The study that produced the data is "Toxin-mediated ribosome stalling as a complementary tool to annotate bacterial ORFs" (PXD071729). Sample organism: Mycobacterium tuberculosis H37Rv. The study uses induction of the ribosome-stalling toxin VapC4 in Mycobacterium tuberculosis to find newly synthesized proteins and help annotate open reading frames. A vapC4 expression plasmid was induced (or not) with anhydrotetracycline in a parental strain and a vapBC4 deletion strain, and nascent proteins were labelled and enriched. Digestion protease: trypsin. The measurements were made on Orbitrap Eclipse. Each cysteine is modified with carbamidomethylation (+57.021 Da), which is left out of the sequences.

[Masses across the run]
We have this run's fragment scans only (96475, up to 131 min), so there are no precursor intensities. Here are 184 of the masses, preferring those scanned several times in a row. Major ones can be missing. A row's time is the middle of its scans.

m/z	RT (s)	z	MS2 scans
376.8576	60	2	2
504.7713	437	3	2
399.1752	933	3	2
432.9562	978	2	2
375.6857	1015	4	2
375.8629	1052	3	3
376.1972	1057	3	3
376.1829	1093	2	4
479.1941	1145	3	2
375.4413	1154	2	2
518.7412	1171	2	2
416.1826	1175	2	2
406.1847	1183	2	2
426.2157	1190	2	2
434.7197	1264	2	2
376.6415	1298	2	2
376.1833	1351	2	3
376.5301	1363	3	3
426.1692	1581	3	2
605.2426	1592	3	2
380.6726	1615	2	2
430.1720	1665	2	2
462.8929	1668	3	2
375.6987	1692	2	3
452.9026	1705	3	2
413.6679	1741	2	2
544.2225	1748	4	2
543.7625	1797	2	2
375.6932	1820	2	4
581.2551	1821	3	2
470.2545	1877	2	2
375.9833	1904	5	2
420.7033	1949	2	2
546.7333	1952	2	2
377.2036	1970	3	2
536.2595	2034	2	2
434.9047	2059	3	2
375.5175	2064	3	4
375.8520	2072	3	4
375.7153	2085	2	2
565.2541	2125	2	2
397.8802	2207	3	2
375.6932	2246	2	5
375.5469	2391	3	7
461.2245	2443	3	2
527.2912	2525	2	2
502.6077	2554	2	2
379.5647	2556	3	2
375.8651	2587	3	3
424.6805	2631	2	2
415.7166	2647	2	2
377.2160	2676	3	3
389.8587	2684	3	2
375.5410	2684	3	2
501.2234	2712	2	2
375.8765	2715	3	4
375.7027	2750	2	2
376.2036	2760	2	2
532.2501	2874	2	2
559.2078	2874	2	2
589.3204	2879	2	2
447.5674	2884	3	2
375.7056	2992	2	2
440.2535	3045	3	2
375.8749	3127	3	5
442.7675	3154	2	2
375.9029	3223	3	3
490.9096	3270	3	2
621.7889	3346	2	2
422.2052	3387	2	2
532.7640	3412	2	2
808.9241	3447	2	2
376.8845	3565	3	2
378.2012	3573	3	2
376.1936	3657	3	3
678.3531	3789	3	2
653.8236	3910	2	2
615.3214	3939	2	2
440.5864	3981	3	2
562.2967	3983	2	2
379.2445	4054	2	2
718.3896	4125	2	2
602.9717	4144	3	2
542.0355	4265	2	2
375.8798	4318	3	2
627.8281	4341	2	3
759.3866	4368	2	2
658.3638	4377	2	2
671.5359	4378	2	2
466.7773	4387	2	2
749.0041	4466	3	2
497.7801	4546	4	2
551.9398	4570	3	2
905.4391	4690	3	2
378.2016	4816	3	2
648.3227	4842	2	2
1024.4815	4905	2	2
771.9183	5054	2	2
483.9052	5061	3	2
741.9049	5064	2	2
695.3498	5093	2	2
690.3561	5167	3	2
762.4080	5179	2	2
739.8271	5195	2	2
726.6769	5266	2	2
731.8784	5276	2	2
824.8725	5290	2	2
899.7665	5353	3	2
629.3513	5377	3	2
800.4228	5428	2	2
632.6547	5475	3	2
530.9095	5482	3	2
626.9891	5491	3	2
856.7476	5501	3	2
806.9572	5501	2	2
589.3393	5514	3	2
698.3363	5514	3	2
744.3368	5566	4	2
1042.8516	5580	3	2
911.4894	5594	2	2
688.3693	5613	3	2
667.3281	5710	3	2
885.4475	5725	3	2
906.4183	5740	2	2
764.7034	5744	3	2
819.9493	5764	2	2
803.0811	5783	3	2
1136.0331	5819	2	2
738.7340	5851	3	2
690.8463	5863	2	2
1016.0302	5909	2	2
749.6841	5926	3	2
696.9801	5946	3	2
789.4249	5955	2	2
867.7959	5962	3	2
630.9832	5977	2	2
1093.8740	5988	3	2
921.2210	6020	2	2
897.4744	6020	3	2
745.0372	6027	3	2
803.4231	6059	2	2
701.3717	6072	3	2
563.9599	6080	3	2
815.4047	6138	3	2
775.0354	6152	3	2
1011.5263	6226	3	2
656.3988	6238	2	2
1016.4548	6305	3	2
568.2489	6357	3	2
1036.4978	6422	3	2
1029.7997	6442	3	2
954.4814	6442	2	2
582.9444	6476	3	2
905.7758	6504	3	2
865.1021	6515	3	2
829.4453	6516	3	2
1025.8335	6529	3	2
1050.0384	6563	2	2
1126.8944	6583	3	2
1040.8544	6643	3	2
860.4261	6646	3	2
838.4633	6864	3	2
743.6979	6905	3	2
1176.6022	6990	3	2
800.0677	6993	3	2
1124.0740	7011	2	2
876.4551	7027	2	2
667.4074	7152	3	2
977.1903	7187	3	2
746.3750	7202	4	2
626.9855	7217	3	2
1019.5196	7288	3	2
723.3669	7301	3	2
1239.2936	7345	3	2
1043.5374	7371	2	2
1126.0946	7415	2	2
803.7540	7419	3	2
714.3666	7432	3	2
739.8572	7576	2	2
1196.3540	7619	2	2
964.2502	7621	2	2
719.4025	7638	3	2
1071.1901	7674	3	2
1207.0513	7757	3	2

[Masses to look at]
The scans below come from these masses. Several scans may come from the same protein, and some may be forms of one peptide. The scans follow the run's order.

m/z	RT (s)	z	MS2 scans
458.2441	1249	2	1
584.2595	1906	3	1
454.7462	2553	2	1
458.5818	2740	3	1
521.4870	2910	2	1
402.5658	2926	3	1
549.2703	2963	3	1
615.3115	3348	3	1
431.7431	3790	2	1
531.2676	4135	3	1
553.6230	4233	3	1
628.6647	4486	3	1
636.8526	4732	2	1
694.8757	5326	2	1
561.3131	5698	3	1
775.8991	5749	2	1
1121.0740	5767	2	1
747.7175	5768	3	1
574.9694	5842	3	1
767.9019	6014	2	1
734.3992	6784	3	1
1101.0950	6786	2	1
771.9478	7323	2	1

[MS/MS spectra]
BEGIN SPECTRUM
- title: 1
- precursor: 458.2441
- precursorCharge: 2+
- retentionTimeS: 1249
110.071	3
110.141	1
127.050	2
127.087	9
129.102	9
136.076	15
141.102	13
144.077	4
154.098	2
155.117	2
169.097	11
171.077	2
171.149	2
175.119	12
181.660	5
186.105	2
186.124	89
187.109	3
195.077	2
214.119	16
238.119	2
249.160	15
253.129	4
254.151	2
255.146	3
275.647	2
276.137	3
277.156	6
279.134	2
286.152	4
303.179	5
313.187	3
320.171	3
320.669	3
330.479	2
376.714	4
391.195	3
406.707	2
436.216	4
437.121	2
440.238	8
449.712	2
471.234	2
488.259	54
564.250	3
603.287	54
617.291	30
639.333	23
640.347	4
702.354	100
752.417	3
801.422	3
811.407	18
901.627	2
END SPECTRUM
Suggested sequence: YLAQHAGR, probability 95%
Fragment assignments: 639.333 [y6], 136.076 [Y immonium], 249.160 [a2], 175.119 [y1], 440.238 [y4], 277.156 [b2], 303.179 [y3], 376.714 [y7²⁺], 286.152 [y3-NH3], 110.071 [H immonium], 752.417 [y7], 320.171 [y6²⁺], 276.137 [y5-NH3²⁺]
Likely co-fragmented peptide: NVVDGQQR, charge 2, m/z 458.24; its peaks: 214.119 [b2], 313.187 [b3], 488.259 [y4], 603.287 [y5], 702.354 [y6], 801.422 [y7]

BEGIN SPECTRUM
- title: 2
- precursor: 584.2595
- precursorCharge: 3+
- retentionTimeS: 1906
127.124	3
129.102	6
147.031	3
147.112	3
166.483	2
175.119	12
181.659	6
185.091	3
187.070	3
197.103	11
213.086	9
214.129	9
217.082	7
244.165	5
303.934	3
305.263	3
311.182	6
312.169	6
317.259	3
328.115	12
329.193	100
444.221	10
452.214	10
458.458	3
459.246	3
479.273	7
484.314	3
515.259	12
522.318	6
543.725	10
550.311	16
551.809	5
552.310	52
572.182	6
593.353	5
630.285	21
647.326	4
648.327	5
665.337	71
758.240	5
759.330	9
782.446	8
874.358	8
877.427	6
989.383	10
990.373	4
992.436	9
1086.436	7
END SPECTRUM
Suggested sequence: GRPPAADPDDEDADPGR, probability 99%
Fragment assignments: 329.193 [y3], 665.337 [b7], 630.285 [y6], 550.311 [b6], 515.259 [y5], 328.115 [internal-DPD], 175.119 [y1], 197.103 [b2-NH3], 989.383 [y9], 543.725 [y10²⁺], 444.221 [y4], 452.214 [internal-PPAAD], 214.129 [b2], 759.330 [y7], 213.086 [internal-DP], 992.436 [b10], 874.358 [y8], 479.273 [b5], 1086.436 [y10], 572.182 [internal-PDDED], 522.318 [a6], 312.169 [y3-NH3], 311.182 [b3], 647.326 [b7-H2O], 187.070 [internal-AD], 185.091 [internal-DP-CO]

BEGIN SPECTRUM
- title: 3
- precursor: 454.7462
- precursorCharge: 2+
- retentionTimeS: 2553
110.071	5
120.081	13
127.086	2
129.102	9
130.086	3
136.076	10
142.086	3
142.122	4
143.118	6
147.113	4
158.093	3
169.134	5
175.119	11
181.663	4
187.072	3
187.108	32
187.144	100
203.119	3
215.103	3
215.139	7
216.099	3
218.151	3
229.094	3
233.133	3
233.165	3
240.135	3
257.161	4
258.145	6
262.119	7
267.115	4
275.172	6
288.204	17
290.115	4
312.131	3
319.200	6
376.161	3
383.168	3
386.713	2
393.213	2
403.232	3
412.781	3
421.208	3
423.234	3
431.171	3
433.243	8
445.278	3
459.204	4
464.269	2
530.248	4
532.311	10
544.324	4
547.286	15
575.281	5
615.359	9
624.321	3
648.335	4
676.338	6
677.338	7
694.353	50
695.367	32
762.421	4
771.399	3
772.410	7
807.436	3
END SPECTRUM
Suggested sequence: TLFNNTAK, probability 99%
Fragment assignments: 187.144 [a2], 694.353 [y6], 547.286 [y5], 120.081 [F immonium], 129.102 [y1-H2O], 433.243 [y4], 215.139 [b2], 262.119 [internal-FN], 319.200 [y3], 676.338 [y6-H2O], 147.113 [y1], 376.161 [internal-FNN], 229.094 [internal-NN], 218.151 [y2], 130.086 [y1-NH3], 807.436 [y7], 216.099 [internal-NT]

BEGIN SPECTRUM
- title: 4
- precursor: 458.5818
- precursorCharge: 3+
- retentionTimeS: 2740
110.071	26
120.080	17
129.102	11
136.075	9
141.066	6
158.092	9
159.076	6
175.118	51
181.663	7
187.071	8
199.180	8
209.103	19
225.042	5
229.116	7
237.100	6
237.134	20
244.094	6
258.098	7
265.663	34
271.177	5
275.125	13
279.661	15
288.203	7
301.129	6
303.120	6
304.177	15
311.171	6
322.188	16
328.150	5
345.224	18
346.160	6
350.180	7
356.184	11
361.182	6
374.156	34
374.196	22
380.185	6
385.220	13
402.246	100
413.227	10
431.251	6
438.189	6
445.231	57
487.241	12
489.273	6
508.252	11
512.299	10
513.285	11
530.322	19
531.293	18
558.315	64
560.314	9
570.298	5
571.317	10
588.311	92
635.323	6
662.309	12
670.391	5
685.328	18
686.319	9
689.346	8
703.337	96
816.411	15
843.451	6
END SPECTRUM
Suggested sequence: VHHALIDGEGGLR, probability 99%
Fragment assignments: 402.246 [y4], 703.337 [y7], 588.311 [y6], 558.315 [b5], 445.231 [b4], 175.118 [y1], 110.071 [H immonium], 374.196 [b3], 237.134 [b2], 209.103 [internal-HA], 530.322 [a5], 531.293 [y5], 685.328 [y7-H2O], 345.224 [y3], 322.188 [internal-HAL], 279.661 [b5²⁺], 275.125 [internal-HH], 385.220 [y4-NH3], 356.184 [b3-H2O], 413.227 [b8-H2O²⁺], 158.092 [y1-NH3], 686.319 [y7-NH3], 187.071 [internal-GE], 288.203 [y2], 229.116 [internal-ID], 843.451 [b8], 244.094 [internal-GEG], 159.076 [internal-GE-CO], 346.160 [internal-HHA], 271.177 [y2-NH3], 570.298 [y6-H2O]

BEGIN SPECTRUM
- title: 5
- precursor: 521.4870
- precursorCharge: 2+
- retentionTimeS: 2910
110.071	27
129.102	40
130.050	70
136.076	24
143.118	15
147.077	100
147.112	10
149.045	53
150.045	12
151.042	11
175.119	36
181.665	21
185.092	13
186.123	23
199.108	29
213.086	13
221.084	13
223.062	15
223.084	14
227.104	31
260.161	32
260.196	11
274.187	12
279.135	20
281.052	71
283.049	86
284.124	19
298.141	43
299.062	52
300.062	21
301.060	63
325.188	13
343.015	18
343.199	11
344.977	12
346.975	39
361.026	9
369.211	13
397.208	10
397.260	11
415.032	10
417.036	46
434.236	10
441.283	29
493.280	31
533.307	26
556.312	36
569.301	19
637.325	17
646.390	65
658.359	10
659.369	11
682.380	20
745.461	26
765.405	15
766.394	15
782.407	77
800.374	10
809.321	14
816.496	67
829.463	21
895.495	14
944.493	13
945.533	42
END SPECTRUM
Suggested sequence: no reliable match
A peptide near this m/z would explain some peaks: PEAVIVSTAR, charge 2, m/z 521.80; its peaks: 175.119 [y1], 227.104 [b2], 298.141 [b3], 397.208 [b4], 434.236 [y4], 533.307 [y5], 646.390 [y6], 745.461 [y7], 816.496 [y8], 945.533 [y9]

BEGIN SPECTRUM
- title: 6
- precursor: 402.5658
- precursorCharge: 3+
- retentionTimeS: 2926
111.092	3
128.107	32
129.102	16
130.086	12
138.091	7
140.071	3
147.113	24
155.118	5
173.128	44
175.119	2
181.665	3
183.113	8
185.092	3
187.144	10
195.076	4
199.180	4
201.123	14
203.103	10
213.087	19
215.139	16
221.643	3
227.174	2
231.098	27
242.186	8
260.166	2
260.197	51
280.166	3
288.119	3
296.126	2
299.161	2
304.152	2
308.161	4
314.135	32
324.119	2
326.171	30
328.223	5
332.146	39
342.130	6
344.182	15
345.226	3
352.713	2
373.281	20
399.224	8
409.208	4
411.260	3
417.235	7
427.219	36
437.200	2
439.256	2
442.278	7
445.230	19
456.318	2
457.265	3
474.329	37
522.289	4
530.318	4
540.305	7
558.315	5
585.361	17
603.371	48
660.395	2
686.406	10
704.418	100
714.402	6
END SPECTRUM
Suggested sequence: none found

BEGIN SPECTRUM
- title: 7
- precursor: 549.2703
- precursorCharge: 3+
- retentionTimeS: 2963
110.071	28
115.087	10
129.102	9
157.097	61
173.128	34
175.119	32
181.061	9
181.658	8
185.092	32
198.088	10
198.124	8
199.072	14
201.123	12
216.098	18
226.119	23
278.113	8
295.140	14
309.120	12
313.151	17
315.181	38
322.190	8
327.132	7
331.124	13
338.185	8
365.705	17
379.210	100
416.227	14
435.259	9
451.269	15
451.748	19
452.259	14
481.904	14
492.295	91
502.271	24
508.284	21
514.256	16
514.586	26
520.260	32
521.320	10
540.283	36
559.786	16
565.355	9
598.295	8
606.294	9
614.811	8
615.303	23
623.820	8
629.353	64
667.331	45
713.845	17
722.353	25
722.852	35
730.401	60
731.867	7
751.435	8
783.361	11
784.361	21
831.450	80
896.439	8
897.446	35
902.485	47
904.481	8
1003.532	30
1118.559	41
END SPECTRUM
Suggested sequence: SPQSQDTATTHIGFR, probability 99%
Fragment assignments: 379.210 [y3], 492.295 [y4], 831.450 [y7], 629.353 [y5], 157.097 [a2], 730.401 [y6], 902.485 [y8], 667.331 [y12²⁺], 1118.559 [y10], 315.181 [y5²⁺], 722.852 [y13-NH3²⁺], 520.260 [y14³⁺], 185.092 [b2], 175.119 [y1], 1003.532 [y9], 110.071 [H immonium], 722.353 [y13-H2O²⁺], 502.271 [y9²⁺], 226.119 [internal-PQ], 615.303 [y11-NH3²⁺], 451.748 [y8²⁺], 216.098 [internal-QS], 365.705 [y6²⁺], 313.151 [b3], 559.786 [y10²⁺], 295.140 [b3-H2O], 416.227 [y7²⁺], 331.124 [internal-SQD], 198.088 [internal-QS-H2O], 322.190 [y2], 198.124 [internal-PQ-CO], 623.820 [y11²⁺], 614.811 [y11-H2O²⁺]

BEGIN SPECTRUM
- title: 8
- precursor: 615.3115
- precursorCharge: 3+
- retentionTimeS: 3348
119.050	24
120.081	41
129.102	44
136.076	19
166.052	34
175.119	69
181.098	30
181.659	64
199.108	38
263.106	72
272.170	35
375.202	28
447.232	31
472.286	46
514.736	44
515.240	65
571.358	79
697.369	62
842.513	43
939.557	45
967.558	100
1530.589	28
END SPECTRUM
Suggested sequence: not identified

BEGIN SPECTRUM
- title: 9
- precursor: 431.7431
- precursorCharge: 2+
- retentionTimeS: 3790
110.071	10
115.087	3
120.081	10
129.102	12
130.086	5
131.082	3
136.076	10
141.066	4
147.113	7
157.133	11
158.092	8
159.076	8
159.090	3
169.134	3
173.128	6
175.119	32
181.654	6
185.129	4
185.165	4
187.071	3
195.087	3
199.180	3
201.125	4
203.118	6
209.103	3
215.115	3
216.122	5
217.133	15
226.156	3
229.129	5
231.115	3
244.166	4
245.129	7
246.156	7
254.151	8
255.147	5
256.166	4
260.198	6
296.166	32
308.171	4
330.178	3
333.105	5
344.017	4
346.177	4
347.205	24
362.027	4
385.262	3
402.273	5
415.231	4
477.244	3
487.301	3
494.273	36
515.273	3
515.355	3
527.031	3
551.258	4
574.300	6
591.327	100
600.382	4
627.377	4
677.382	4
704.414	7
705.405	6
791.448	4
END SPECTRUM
Suggested sequence: ASLPFTAR, probability 99%
Fragment assignments: 591.327 [y5], 494.273 [y4], 175.119 [y1], 296.166 [y5²⁺], 347.205 [y3], 217.133 [internal-PF-CO], 120.081 [F immonium], 159.076 [b2], 158.092 [y1-NH3], 254.151 [b3-H2O], 704.414 [y6], 245.129 [internal-PF], 246.156 [y2], 574.300 [y5-NH3], 173.128 [internal-SL-CO], 229.129 [y2-NH3], 141.066 [b2-H2O], 346.177 [internal-PFT], 244.166 [a3], 201.125 [internal-SL], 791.448 [y7], 330.178 [y3-NH3], 477.244 [y4-NH3], 131.082 [a2]

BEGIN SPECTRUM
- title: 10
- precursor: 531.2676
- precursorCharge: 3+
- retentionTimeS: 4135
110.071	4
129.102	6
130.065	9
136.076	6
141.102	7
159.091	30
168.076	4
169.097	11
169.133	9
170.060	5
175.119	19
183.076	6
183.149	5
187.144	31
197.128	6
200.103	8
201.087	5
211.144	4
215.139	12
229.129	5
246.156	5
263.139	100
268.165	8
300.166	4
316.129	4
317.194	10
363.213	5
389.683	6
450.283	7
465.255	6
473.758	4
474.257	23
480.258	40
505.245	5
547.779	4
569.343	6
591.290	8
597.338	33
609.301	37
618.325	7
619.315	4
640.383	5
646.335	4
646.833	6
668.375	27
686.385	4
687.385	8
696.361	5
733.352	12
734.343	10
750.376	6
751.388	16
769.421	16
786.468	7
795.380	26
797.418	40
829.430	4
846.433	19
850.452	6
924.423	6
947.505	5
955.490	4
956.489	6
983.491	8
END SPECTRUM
Suggested sequence: RLPTEAEWEYAAR, probability 99%
Fragment assignments: 480.258 [y4], 797.418 [b7], 609.301 [y5], 597.338 [b5], 159.091 [W immonium], 668.375 [b6], 795.380 [y6], 175.119 [y1], 769.421 [a7], 317.194 [y3], 591.290 [y5-H2O], 983.491 [b8], 450.283 [b4-H2O], 569.343 [a5], 389.683 [y6-NH3²⁺], 183.076 [internal-EA-H2O], 924.423 [y7], 136.076 [Y immonium], 229.129 [y2-NH3], 183.149 [internal-LP-CO], 246.156 [y2], 201.087 [internal-EA], 640.383 [a6], 300.166 [y3-NH3], 316.129 [internal-EW], 211.144 [internal-LP]

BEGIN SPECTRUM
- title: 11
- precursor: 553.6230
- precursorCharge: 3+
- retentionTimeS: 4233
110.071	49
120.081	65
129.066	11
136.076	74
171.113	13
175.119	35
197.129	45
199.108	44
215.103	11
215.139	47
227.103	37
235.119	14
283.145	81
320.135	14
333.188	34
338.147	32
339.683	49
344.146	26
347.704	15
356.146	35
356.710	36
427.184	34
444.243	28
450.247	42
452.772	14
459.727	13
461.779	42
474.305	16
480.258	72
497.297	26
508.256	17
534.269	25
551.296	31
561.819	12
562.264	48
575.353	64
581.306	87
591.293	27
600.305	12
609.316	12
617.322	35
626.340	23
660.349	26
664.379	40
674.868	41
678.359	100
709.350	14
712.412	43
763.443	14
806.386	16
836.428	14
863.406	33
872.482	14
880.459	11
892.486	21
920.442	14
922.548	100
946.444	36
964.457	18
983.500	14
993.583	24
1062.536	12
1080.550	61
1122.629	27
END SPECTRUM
Suggested sequence: FYPEEAPIHTVTVR, probability 99%
Fragment assignments: 922.548 [y8], 283.145 [a2], 136.076 [Y immonium], 120.081 [F immonium], 575.353 [y5], 110.071 [H immonium], 712.412 [y6], 461.779 [y8²⁺], 450.247 [y12³⁺], 674.868 [y12²⁺], 356.710 [y6²⁺], 356.146 [internal-PEE], 175.119 [y1], 427.184 [internal-PEEA], 1122.629 [y10], 497.297 [y9²⁺], 993.583 [y9], 626.340 [y11²⁺], 474.305 [y4], 347.704 [y6-H2O²⁺], 452.772 [y8-H2O²⁺], 561.819 [y10²⁺]

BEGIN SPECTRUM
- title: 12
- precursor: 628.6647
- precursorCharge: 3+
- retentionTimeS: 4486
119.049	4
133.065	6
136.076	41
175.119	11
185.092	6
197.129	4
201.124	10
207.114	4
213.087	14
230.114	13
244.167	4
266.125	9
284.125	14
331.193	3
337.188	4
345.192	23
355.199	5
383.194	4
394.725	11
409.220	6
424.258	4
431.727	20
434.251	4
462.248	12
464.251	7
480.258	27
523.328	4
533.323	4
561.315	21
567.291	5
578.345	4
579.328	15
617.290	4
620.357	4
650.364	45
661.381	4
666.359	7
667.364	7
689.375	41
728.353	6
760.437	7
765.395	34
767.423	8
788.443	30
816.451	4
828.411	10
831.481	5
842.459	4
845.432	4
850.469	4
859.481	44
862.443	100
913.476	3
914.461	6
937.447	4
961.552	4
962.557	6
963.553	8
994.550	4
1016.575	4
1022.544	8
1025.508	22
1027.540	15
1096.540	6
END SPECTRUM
Suggested sequence: AGHPVVQVAYPDAVAYAR, probability 99%
Fragment assignments: 862.443 [y8], 650.364 [y6], 859.481 [b9], 689.375 [b7], 136.076 [Y immonium], 765.395 [y7], 788.443 [b8], 480.258 [y4], 345.192 [b7²⁺], 1025.508 [y9], 561.315 [b6], 431.727 [y8²⁺], 579.328 [y5], 213.087 [internal-PD], 284.125 [internal-PDA], 462.248 [b5], 394.725 [b8²⁺], 175.119 [y1], 266.125 [b3], 1022.544 [b10], 1096.540 [y10], 409.220 [y3], 185.092 [internal-PD-CO], 831.481 [a9], 383.194 [internal-PDAV], 424.258 [internal-PVVQ], 617.290 [internal-PDAVAY], 661.381 [a7], 523.328 [internal-PVVQV], 197.129 [internal-PV], 994.550 [a10], 842.459 [b9-NH3], 533.323 [a6], 434.251 [a5]

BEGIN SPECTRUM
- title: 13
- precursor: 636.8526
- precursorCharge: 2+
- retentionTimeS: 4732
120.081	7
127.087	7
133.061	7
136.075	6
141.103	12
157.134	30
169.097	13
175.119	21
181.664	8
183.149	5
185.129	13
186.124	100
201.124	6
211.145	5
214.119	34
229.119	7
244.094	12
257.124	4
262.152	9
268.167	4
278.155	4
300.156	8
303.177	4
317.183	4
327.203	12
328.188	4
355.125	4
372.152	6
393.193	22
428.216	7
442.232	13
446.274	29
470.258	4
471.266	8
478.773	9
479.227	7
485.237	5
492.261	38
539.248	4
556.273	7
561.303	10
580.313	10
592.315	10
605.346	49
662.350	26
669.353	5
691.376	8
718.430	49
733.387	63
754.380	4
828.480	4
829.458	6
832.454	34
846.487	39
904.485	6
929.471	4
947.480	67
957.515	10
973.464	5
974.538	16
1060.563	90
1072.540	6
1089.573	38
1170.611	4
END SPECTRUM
Suggested sequence: LPSANVVISNMK, probability 90%
Fragment assignments: 592.315 [y5], 580.313 [y11²⁺], 957.515 [y9-H2O], 691.376 [y6], 479.227 [y4], 904.485 [y8], 183.149 [a2], 211.145 [b2], 278.155 [y2]
Likely co-fragmented peptide: ALDQQLIVMSR, charge 2, m/z 637.35; its peaks: 175.119 [y1], 185.129 [b2], 262.152 [y2], 300.156 [b3], 393.193 [y3], 428.216 [b4], 492.261 [y4], 556.273 [b5], 605.346 [y5], 718.430 [y6], 846.487 [y7], 1089.573 [y9]

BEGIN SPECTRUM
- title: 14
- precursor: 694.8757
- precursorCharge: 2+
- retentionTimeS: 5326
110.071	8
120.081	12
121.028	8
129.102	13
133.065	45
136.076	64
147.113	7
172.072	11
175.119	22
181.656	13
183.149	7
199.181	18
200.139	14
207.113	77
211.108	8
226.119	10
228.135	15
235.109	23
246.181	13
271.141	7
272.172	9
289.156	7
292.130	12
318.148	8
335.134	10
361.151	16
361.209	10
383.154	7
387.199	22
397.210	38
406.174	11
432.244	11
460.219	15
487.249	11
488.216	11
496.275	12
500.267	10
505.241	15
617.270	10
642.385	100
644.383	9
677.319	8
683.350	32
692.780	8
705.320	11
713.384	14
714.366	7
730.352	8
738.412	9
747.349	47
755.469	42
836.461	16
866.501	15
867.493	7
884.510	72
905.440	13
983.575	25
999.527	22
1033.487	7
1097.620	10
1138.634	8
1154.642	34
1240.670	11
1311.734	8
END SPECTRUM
Suggested sequence: AYGNVELPLADVK, probability 99%
Fragment assignments: 642.385 [y6], 207.113 [a2], 884.510 [y8], 136.076 [Y immonium], 755.469 [y7], 397.210 [internal-PLAD], 1154.642 [y11], 983.575 [y9], 235.109 [b2], 505.241 [b5], 866.501 [y8-H2O], 246.181 [y2], 129.102 [y1-H2O], 496.275 [internal-PLADV], 292.130 [b3], 406.174 [b4], 432.244 [y4], 488.216 [b5-NH3], 172.072 [internal-GN], 1097.620 [y10], 361.209 [y3], 335.134 [internal-YGN], 730.352 [b7-NH3], 271.141 [internal-GNV], 147.113 [y1], 867.493 [y8-NH3]

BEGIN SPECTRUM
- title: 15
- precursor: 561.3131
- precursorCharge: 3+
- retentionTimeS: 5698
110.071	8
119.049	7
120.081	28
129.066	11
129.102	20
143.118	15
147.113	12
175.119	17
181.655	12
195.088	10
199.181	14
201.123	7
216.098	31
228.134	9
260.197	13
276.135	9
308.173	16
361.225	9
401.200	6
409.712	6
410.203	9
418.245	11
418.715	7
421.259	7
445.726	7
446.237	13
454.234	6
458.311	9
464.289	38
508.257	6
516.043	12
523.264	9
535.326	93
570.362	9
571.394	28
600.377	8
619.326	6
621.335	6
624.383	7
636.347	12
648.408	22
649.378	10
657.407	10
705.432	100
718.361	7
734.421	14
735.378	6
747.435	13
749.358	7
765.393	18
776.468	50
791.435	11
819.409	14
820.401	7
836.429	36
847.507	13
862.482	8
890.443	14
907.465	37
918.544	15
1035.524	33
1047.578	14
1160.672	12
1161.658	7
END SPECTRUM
Suggested sequence: AQLAAIVQAQDDGLLR, probability 60%; else QRRPSWGAGQIRGGR, probability 10%
Fragment assignments under the best match: 175.119 [y1], 458.311 [y4], 508.257 [y9²⁺]
Likely co-fragmented peptide: TNIGHLEAAAGIAGFIK, charge 3, m/z 561.65; its peaks: 147.113 [y1], 216.098 [b2], 260.197 [y2], 464.289 [y4], 523.264 [b5], 535.326 [y5], 636.347 [b6], 648.408 [y6], 705.432 [y7], 765.393 [b7], 776.468 [y8], 836.429 [b8], 847.507 [y9], 907.465 [b9], 918.544 [y10], 1035.524 [b11], 1047.578 [y11], 1160.672 [y12]

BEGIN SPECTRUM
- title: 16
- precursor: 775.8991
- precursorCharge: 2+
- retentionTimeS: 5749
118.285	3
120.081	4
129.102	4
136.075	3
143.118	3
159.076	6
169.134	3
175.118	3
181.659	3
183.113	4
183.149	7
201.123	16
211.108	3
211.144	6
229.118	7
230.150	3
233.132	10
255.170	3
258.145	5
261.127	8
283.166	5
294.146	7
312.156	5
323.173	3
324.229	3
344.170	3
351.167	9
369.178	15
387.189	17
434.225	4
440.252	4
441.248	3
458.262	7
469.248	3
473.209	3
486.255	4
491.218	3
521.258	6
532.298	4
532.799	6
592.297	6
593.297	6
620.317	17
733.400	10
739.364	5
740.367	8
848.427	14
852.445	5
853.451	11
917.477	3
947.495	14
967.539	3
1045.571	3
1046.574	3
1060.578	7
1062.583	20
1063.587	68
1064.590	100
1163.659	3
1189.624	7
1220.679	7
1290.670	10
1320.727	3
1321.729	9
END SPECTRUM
Suggested sequence: M[+15.9949]LTELVDLPGGSFR, probability 99%
Fragment assignments: 620.317 [y6], 947.495 [y9], 848.427 [y8], 733.400 [y7], 233.132 [a2], 1290.670 [y12], 261.127 [b2], 1060.578 [y10], 1189.624 [y11], 120.081 [F immonium], 175.118 [y1], 491.218 [b4], 473.209 [b4-H2O]
Likely co-fragmented peptide: EVTGVPILFASTGEK, charge 2, m/z 774.42; its peaks: 229.118 [b2], 387.189 [b4], 434.225 [y4], 486.255 [b5], 521.258 [y5], 592.297 [y6], 739.364 [y7], 852.445 [y8], 1062.583 [y10]

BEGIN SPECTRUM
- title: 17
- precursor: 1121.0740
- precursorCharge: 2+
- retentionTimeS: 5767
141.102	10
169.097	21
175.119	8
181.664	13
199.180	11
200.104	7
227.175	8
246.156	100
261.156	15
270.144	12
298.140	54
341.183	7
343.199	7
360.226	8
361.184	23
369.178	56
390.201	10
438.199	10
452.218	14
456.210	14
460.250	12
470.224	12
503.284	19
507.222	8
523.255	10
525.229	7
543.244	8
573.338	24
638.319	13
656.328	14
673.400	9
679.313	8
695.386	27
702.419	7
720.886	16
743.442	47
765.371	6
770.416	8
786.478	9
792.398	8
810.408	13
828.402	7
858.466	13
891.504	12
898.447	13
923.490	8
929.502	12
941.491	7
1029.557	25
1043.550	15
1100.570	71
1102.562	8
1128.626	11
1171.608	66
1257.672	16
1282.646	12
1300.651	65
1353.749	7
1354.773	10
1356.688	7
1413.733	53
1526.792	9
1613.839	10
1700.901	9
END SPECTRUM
Suggested sequence: TAPAEASSLLEAGNADAVLVDAR, probability 99%
Fragment assignments: 246.156 [y2], 1100.570 [y11], 1171.608 [y12], 1300.651 [y13], 369.178 [internal-APAE], 298.140 [internal-PAE], 1413.733 [y14], 743.442 [y7], 573.338 [y5], 361.184 [y3], 169.097 [internal-AP], 1043.550 [y10], 452.218 [b5-H2O], 456.210 [internal-PAEAS], 858.466 [y8], 810.408 [b9-H2O], 929.502 [y9], 270.144 [b3], 470.224 [b5], 460.250 [y4], 1282.646 [y13-H2O], 523.255 [b6-H2O], 1613.839 [y16], 141.102 [internal-AP-CO], 1700.901 [y17], 175.119 [y1], 543.244 [internal-PAEASS], 923.490 [b10-H2O], 941.491 [b10], 828.402 [b9], 341.183 [b4]
Likely co-fragmented peptide: IIAQEDDTVEVGGELAVIGDAK, charge 2, m/z 1121.58; its peaks: 227.175 [b2], 390.201 [y4], 503.284 [y5], 1029.557 [y11], 1128.626 [y12], 1257.672 [y13]

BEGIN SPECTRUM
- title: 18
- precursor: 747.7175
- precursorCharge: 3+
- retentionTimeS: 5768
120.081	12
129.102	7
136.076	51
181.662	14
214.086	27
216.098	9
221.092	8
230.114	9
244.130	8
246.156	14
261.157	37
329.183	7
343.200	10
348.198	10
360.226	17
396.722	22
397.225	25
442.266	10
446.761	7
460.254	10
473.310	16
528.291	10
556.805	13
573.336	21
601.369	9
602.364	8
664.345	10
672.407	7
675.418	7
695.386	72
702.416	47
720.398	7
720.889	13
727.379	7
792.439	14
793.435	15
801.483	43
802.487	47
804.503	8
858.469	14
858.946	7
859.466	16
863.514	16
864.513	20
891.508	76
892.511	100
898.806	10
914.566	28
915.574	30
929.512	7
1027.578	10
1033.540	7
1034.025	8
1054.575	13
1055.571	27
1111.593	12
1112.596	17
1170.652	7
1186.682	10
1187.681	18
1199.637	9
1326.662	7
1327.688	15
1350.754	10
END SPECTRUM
Same neutral mass as scan 17, at another charge and at about the same time. The peaks in common include scan 17's y2, y4, y5, y8 and y9.
Suggested sequence: TAPAEASSLLEAGNADAVLVDAR, probability 90%
Fragment assignments: 573.336 [y5], 246.156 [y2], 858.469 [y8], 460.254 [y4], 672.407 [y6], 929.512 [y9]
Likely co-fragmented peptide: RPLVNDPVYGSQLVTQLVNK, charge 3, m/z 747.42; its peaks: 261.157 [y2], 360.226 [y3], 473.310 [y4], 601.369 [y5], 695.386 [b6], 702.416 [y6], 792.439 [b7], 801.483 [y7], 891.508 [b8], 914.566 [y8], 1054.575 [b9], 1111.593 [b10], 1186.682 [y11]

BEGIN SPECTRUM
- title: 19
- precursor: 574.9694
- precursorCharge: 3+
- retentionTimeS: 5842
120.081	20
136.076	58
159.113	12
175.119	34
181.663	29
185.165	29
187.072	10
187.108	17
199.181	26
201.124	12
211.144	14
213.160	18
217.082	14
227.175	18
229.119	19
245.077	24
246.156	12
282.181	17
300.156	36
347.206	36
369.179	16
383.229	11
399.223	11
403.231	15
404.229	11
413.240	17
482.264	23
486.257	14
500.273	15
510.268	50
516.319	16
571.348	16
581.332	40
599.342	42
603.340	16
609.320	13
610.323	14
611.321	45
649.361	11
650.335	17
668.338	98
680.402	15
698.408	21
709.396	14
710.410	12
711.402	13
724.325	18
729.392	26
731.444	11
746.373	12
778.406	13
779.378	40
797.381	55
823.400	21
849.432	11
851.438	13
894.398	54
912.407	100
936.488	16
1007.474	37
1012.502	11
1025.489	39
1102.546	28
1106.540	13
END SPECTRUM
Suggested sequence: VSLGELVIDEGTYTAR, probability 99%
Fragment assignments: 912.407 [y8], 668.338 [y6], 136.076 [Y immonium], 797.381 [y7], 894.398 [y8-H2O], 510.268 [y4], 611.321 [y5], 599.342 [b6], 779.378 [y7-H2O], 581.332 [b6-H2O], 1025.489 [y9], 1007.474 [y9-H2O], 347.206 [y3], 300.156 [internal-LGE], 175.119 [y1], 185.165 [internal-LV-CO], 245.077 [internal-DE], 698.408 [b7], 229.119 [internal-ID], 213.160 [internal-LV], 413.240 [internal-LGEL], 187.108 [b2], 650.335 [y6-H2O], 282.181 [b3-H2O], 571.348 [a6], 680.402 [b7-H2O], 486.257 [b5], 217.082 [internal-DE-CO], 610.323 [y11-H2O²⁺], 1106.540 [y10-H2O], 246.156 [y2], 201.124 [internal-SL], 159.113 [a2], 399.223 [internal-GELV], 187.072 [internal-GE]

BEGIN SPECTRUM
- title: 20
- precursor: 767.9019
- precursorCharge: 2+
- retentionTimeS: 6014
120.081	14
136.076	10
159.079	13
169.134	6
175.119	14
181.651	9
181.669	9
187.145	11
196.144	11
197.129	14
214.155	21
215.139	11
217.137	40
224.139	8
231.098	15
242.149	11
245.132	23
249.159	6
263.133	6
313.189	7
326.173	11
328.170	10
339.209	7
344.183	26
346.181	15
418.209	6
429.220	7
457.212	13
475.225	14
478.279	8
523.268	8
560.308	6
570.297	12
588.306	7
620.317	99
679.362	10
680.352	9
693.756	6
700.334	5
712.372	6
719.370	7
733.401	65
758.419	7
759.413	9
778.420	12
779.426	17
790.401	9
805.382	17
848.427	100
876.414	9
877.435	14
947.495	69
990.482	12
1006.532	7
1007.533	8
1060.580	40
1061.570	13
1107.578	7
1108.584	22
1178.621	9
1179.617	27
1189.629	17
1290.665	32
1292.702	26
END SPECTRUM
Against scan 16, this peptide measures about 15.99 Da lighter. Shared peaks include scan 16's y1, y6, y7, y8, y9, y10, y11 and y12. Shifted by that mass: that scan's b2 to 245.132, b4 to 475.225.
Suggested sequence: MLTELVDLPGGSFR, probability 99%
Fragment assignments: 848.427 [y8], 620.317 [y6], 947.495 [y9], 733.401 [y7], 1060.580 [y10], 217.137 [a2], 1290.665 [y12], 344.183 [internal-LTE], 245.132 [b2], 1108.584 [b11-H2O], 1189.629 [y11], 231.098 [internal-TE], 346.181 [b3], 175.119 [y1], 120.081 [F immonium], 197.129 [internal-LT-H2O], 475.225 [b4], 457.212 [b4-H2O], 570.297 [b5-H2O], 326.173 [internal-DLP], 187.145 [internal-LT-CO], 215.139 [internal-LT], 328.170 [b3-H2O], 523.268 [y5], 588.306 [b5], 560.308 [a5]
Likely co-fragmented peptide: QILATDIVTAFGQR, charge 2, m/z 766.93; its peaks: 242.149 [b2], 778.420 [y7], 1006.532 [y9], 1107.578 [y10], 1178.621 [y11]

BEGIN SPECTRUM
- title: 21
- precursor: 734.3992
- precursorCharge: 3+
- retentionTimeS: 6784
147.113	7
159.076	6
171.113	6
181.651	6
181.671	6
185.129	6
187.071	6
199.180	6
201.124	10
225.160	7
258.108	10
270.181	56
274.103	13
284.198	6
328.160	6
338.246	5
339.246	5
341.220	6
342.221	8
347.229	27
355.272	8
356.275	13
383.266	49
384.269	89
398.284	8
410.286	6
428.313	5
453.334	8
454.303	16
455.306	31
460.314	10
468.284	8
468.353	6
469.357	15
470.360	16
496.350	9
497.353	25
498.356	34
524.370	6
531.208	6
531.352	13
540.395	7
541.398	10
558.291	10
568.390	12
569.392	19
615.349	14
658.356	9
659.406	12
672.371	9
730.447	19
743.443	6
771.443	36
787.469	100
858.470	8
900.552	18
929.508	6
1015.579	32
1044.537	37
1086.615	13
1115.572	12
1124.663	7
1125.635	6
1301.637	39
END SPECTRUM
Suggested sequence: LPSGLFGVSADAADLGAQALSLK, probability 98%
Fragment assignments: 787.469 [y8], 270.181 [a3], 1301.637 [b14], 1044.537 [b11], 771.443 [b8], 1015.579 [y10], 347.229 [y3], 730.447 [y7], 900.552 [y9], 615.349 [b6], 1086.615 [y11], 531.352 [y5], 274.103 [internal-SAD], 659.406 [y6], 1115.572 [b12], 460.314 [y4], 201.124 [internal-LS], 258.108 [internal-ADA], 672.371 [b7], 858.470 [b9], 468.284 [b5], 147.113 [y1], 187.071 [internal-AD], 171.113 [internal-GL], 328.160 [internal-GAQA], 185.129 [internal-AL], 159.076 [internal-SA], 743.443 [a8], 929.508 [b10]

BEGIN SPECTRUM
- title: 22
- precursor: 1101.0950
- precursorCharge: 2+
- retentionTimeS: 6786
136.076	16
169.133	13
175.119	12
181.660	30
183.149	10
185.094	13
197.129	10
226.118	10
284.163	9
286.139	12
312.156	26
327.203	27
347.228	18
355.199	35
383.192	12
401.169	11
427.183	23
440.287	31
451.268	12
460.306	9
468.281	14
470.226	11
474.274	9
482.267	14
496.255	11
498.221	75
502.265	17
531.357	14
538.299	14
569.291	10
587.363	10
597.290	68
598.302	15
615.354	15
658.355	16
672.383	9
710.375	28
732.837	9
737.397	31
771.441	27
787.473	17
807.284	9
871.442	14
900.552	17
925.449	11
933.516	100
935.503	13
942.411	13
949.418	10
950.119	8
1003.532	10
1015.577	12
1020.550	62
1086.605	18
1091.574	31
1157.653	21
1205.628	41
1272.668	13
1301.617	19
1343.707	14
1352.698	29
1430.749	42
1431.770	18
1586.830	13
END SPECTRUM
The same neutral mass as scan 21, at another charge and at about the same time. Shared peaks include scan 21's b14, y3, y4, y5, y8, y9, y10 and y11.
Suggested sequence: LPSGLFGVSADAADLGAQALSLK, probability 99%
Fragment assignments: 1430.749 [y15], 355.199 [b4], 440.287 [a5], 771.441 [b8], 327.203 [a4], 1157.653 [y12], 1301.617 [b14], 347.228 [y3], 1086.605 [y11], 900.552 [y9], 502.265 [internal-PSGLF], 787.473 [y8], 615.354 [b6], 531.357 [y5], 1343.707 [y14], 468.281 [b5], 1272.668 [y13], 1586.830 [y17], 1015.577 [y10], 286.139 [internal-DLG], 183.149 [a2], 460.306 [y4], 672.383 [b7]

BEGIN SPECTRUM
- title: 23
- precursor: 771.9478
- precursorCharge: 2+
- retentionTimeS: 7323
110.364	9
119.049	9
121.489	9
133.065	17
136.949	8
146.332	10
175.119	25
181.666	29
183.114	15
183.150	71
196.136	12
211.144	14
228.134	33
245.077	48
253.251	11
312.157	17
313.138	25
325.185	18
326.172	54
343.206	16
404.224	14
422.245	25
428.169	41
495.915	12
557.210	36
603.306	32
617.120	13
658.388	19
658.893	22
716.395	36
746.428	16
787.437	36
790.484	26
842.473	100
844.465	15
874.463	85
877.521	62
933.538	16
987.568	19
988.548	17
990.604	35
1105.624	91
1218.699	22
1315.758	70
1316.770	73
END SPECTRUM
Suggested sequence: INPIDLSFLLLER, probability 99%
Fragment assignments: 1105.624 [y9], 1316.770 [y11 13C], 1315.758 [y11], 877.521 [y7], 326.172 [internal-PID], 990.604 [y8], 228.134 [b2], 790.484 [y6], 175.119 [y1], 658.893 [y11²⁺ 13C], 1218.699 [y10], 658.388 [y11²⁺], 325.185 [b3]

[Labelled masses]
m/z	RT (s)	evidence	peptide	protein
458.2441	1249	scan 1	YLAQHAGR	Transcriptional regulatory protein (O53830)
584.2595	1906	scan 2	GRPPAADPDDEDADPGR	Transcriptional regulatory protein (O53830)
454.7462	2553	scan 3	TLFNNTAK	tgs4
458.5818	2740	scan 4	VHHALIDGEGGLR	tgs4
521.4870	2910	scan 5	unknown	-
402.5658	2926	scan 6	unknown	-
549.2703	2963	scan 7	SPQSQDTATTHIGFR	Rv0712
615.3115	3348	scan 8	unknown	-
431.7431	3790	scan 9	ASLPFTAR	tgs4
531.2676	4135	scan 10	RLPTEAEWEYAAR	Rv0712
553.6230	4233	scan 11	FYPEEAPIHTVTVR	Rv0712
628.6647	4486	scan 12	AGHPVVQVAYPDAVAYAR	Rv0712
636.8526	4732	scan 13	LPSANVVISNMK	tgs4
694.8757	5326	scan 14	AYGNVELPLADVK	tgs4
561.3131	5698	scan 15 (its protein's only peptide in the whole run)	AQLAAIVQAQDDGLLR (uncertain)	mmpL12, if the peptide is right (rests on one peptide)
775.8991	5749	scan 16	M[+15.9949]LTELVDLPGGSFR	Rv0712
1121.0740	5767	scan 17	TAPAEASSLLEAGNADAVLVDAR	Transcriptional regulatory protein (O53830)
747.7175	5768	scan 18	TAPAEASSLLEAGNADAVLVDAR	Transcriptional regulatory protein (O53830)
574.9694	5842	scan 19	VSLGELVIDEGTYTAR	Transcriptional regulatory protein (O53830)
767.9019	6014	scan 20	MLTELVDLPGGSFR	Rv0712
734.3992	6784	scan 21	LPSGLFGVSADAADLGAQALSLK	tgs4
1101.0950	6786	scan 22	LPSGLFGVSADAADLGAQALSLK	tgs4
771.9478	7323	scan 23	INPIDLSFLLLER	tgs4

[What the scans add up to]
- Scans 1, 2, 17, 18 and 19: 4 peptides of Transcriptional regulatory protein (Rv0818, O53830). These scans cover residues 29-51, 127-142, 160-167 and 225-241 of its 255 residues.
- Scans 3, 4, 9, 13, 14, 21, 22 and 23: 7 peptides of Probable diacyglycerol O-acyltransferase Tgs4 (tgs4, P9WKC3). These scans cover residues 4-16, 133-145, 200-222, 226-233, 235-242, 247-259 and 379-390 of its 474 residues.
- Scans 7, 10, 11, 12, 16 and 20: 5 peptides of Formylglycine-generating enzyme (Rv0712, I6Y8I5). These scans cover residues 1-14, 20-33, 122-139, 144-156 and 277-291 of its 299 residues.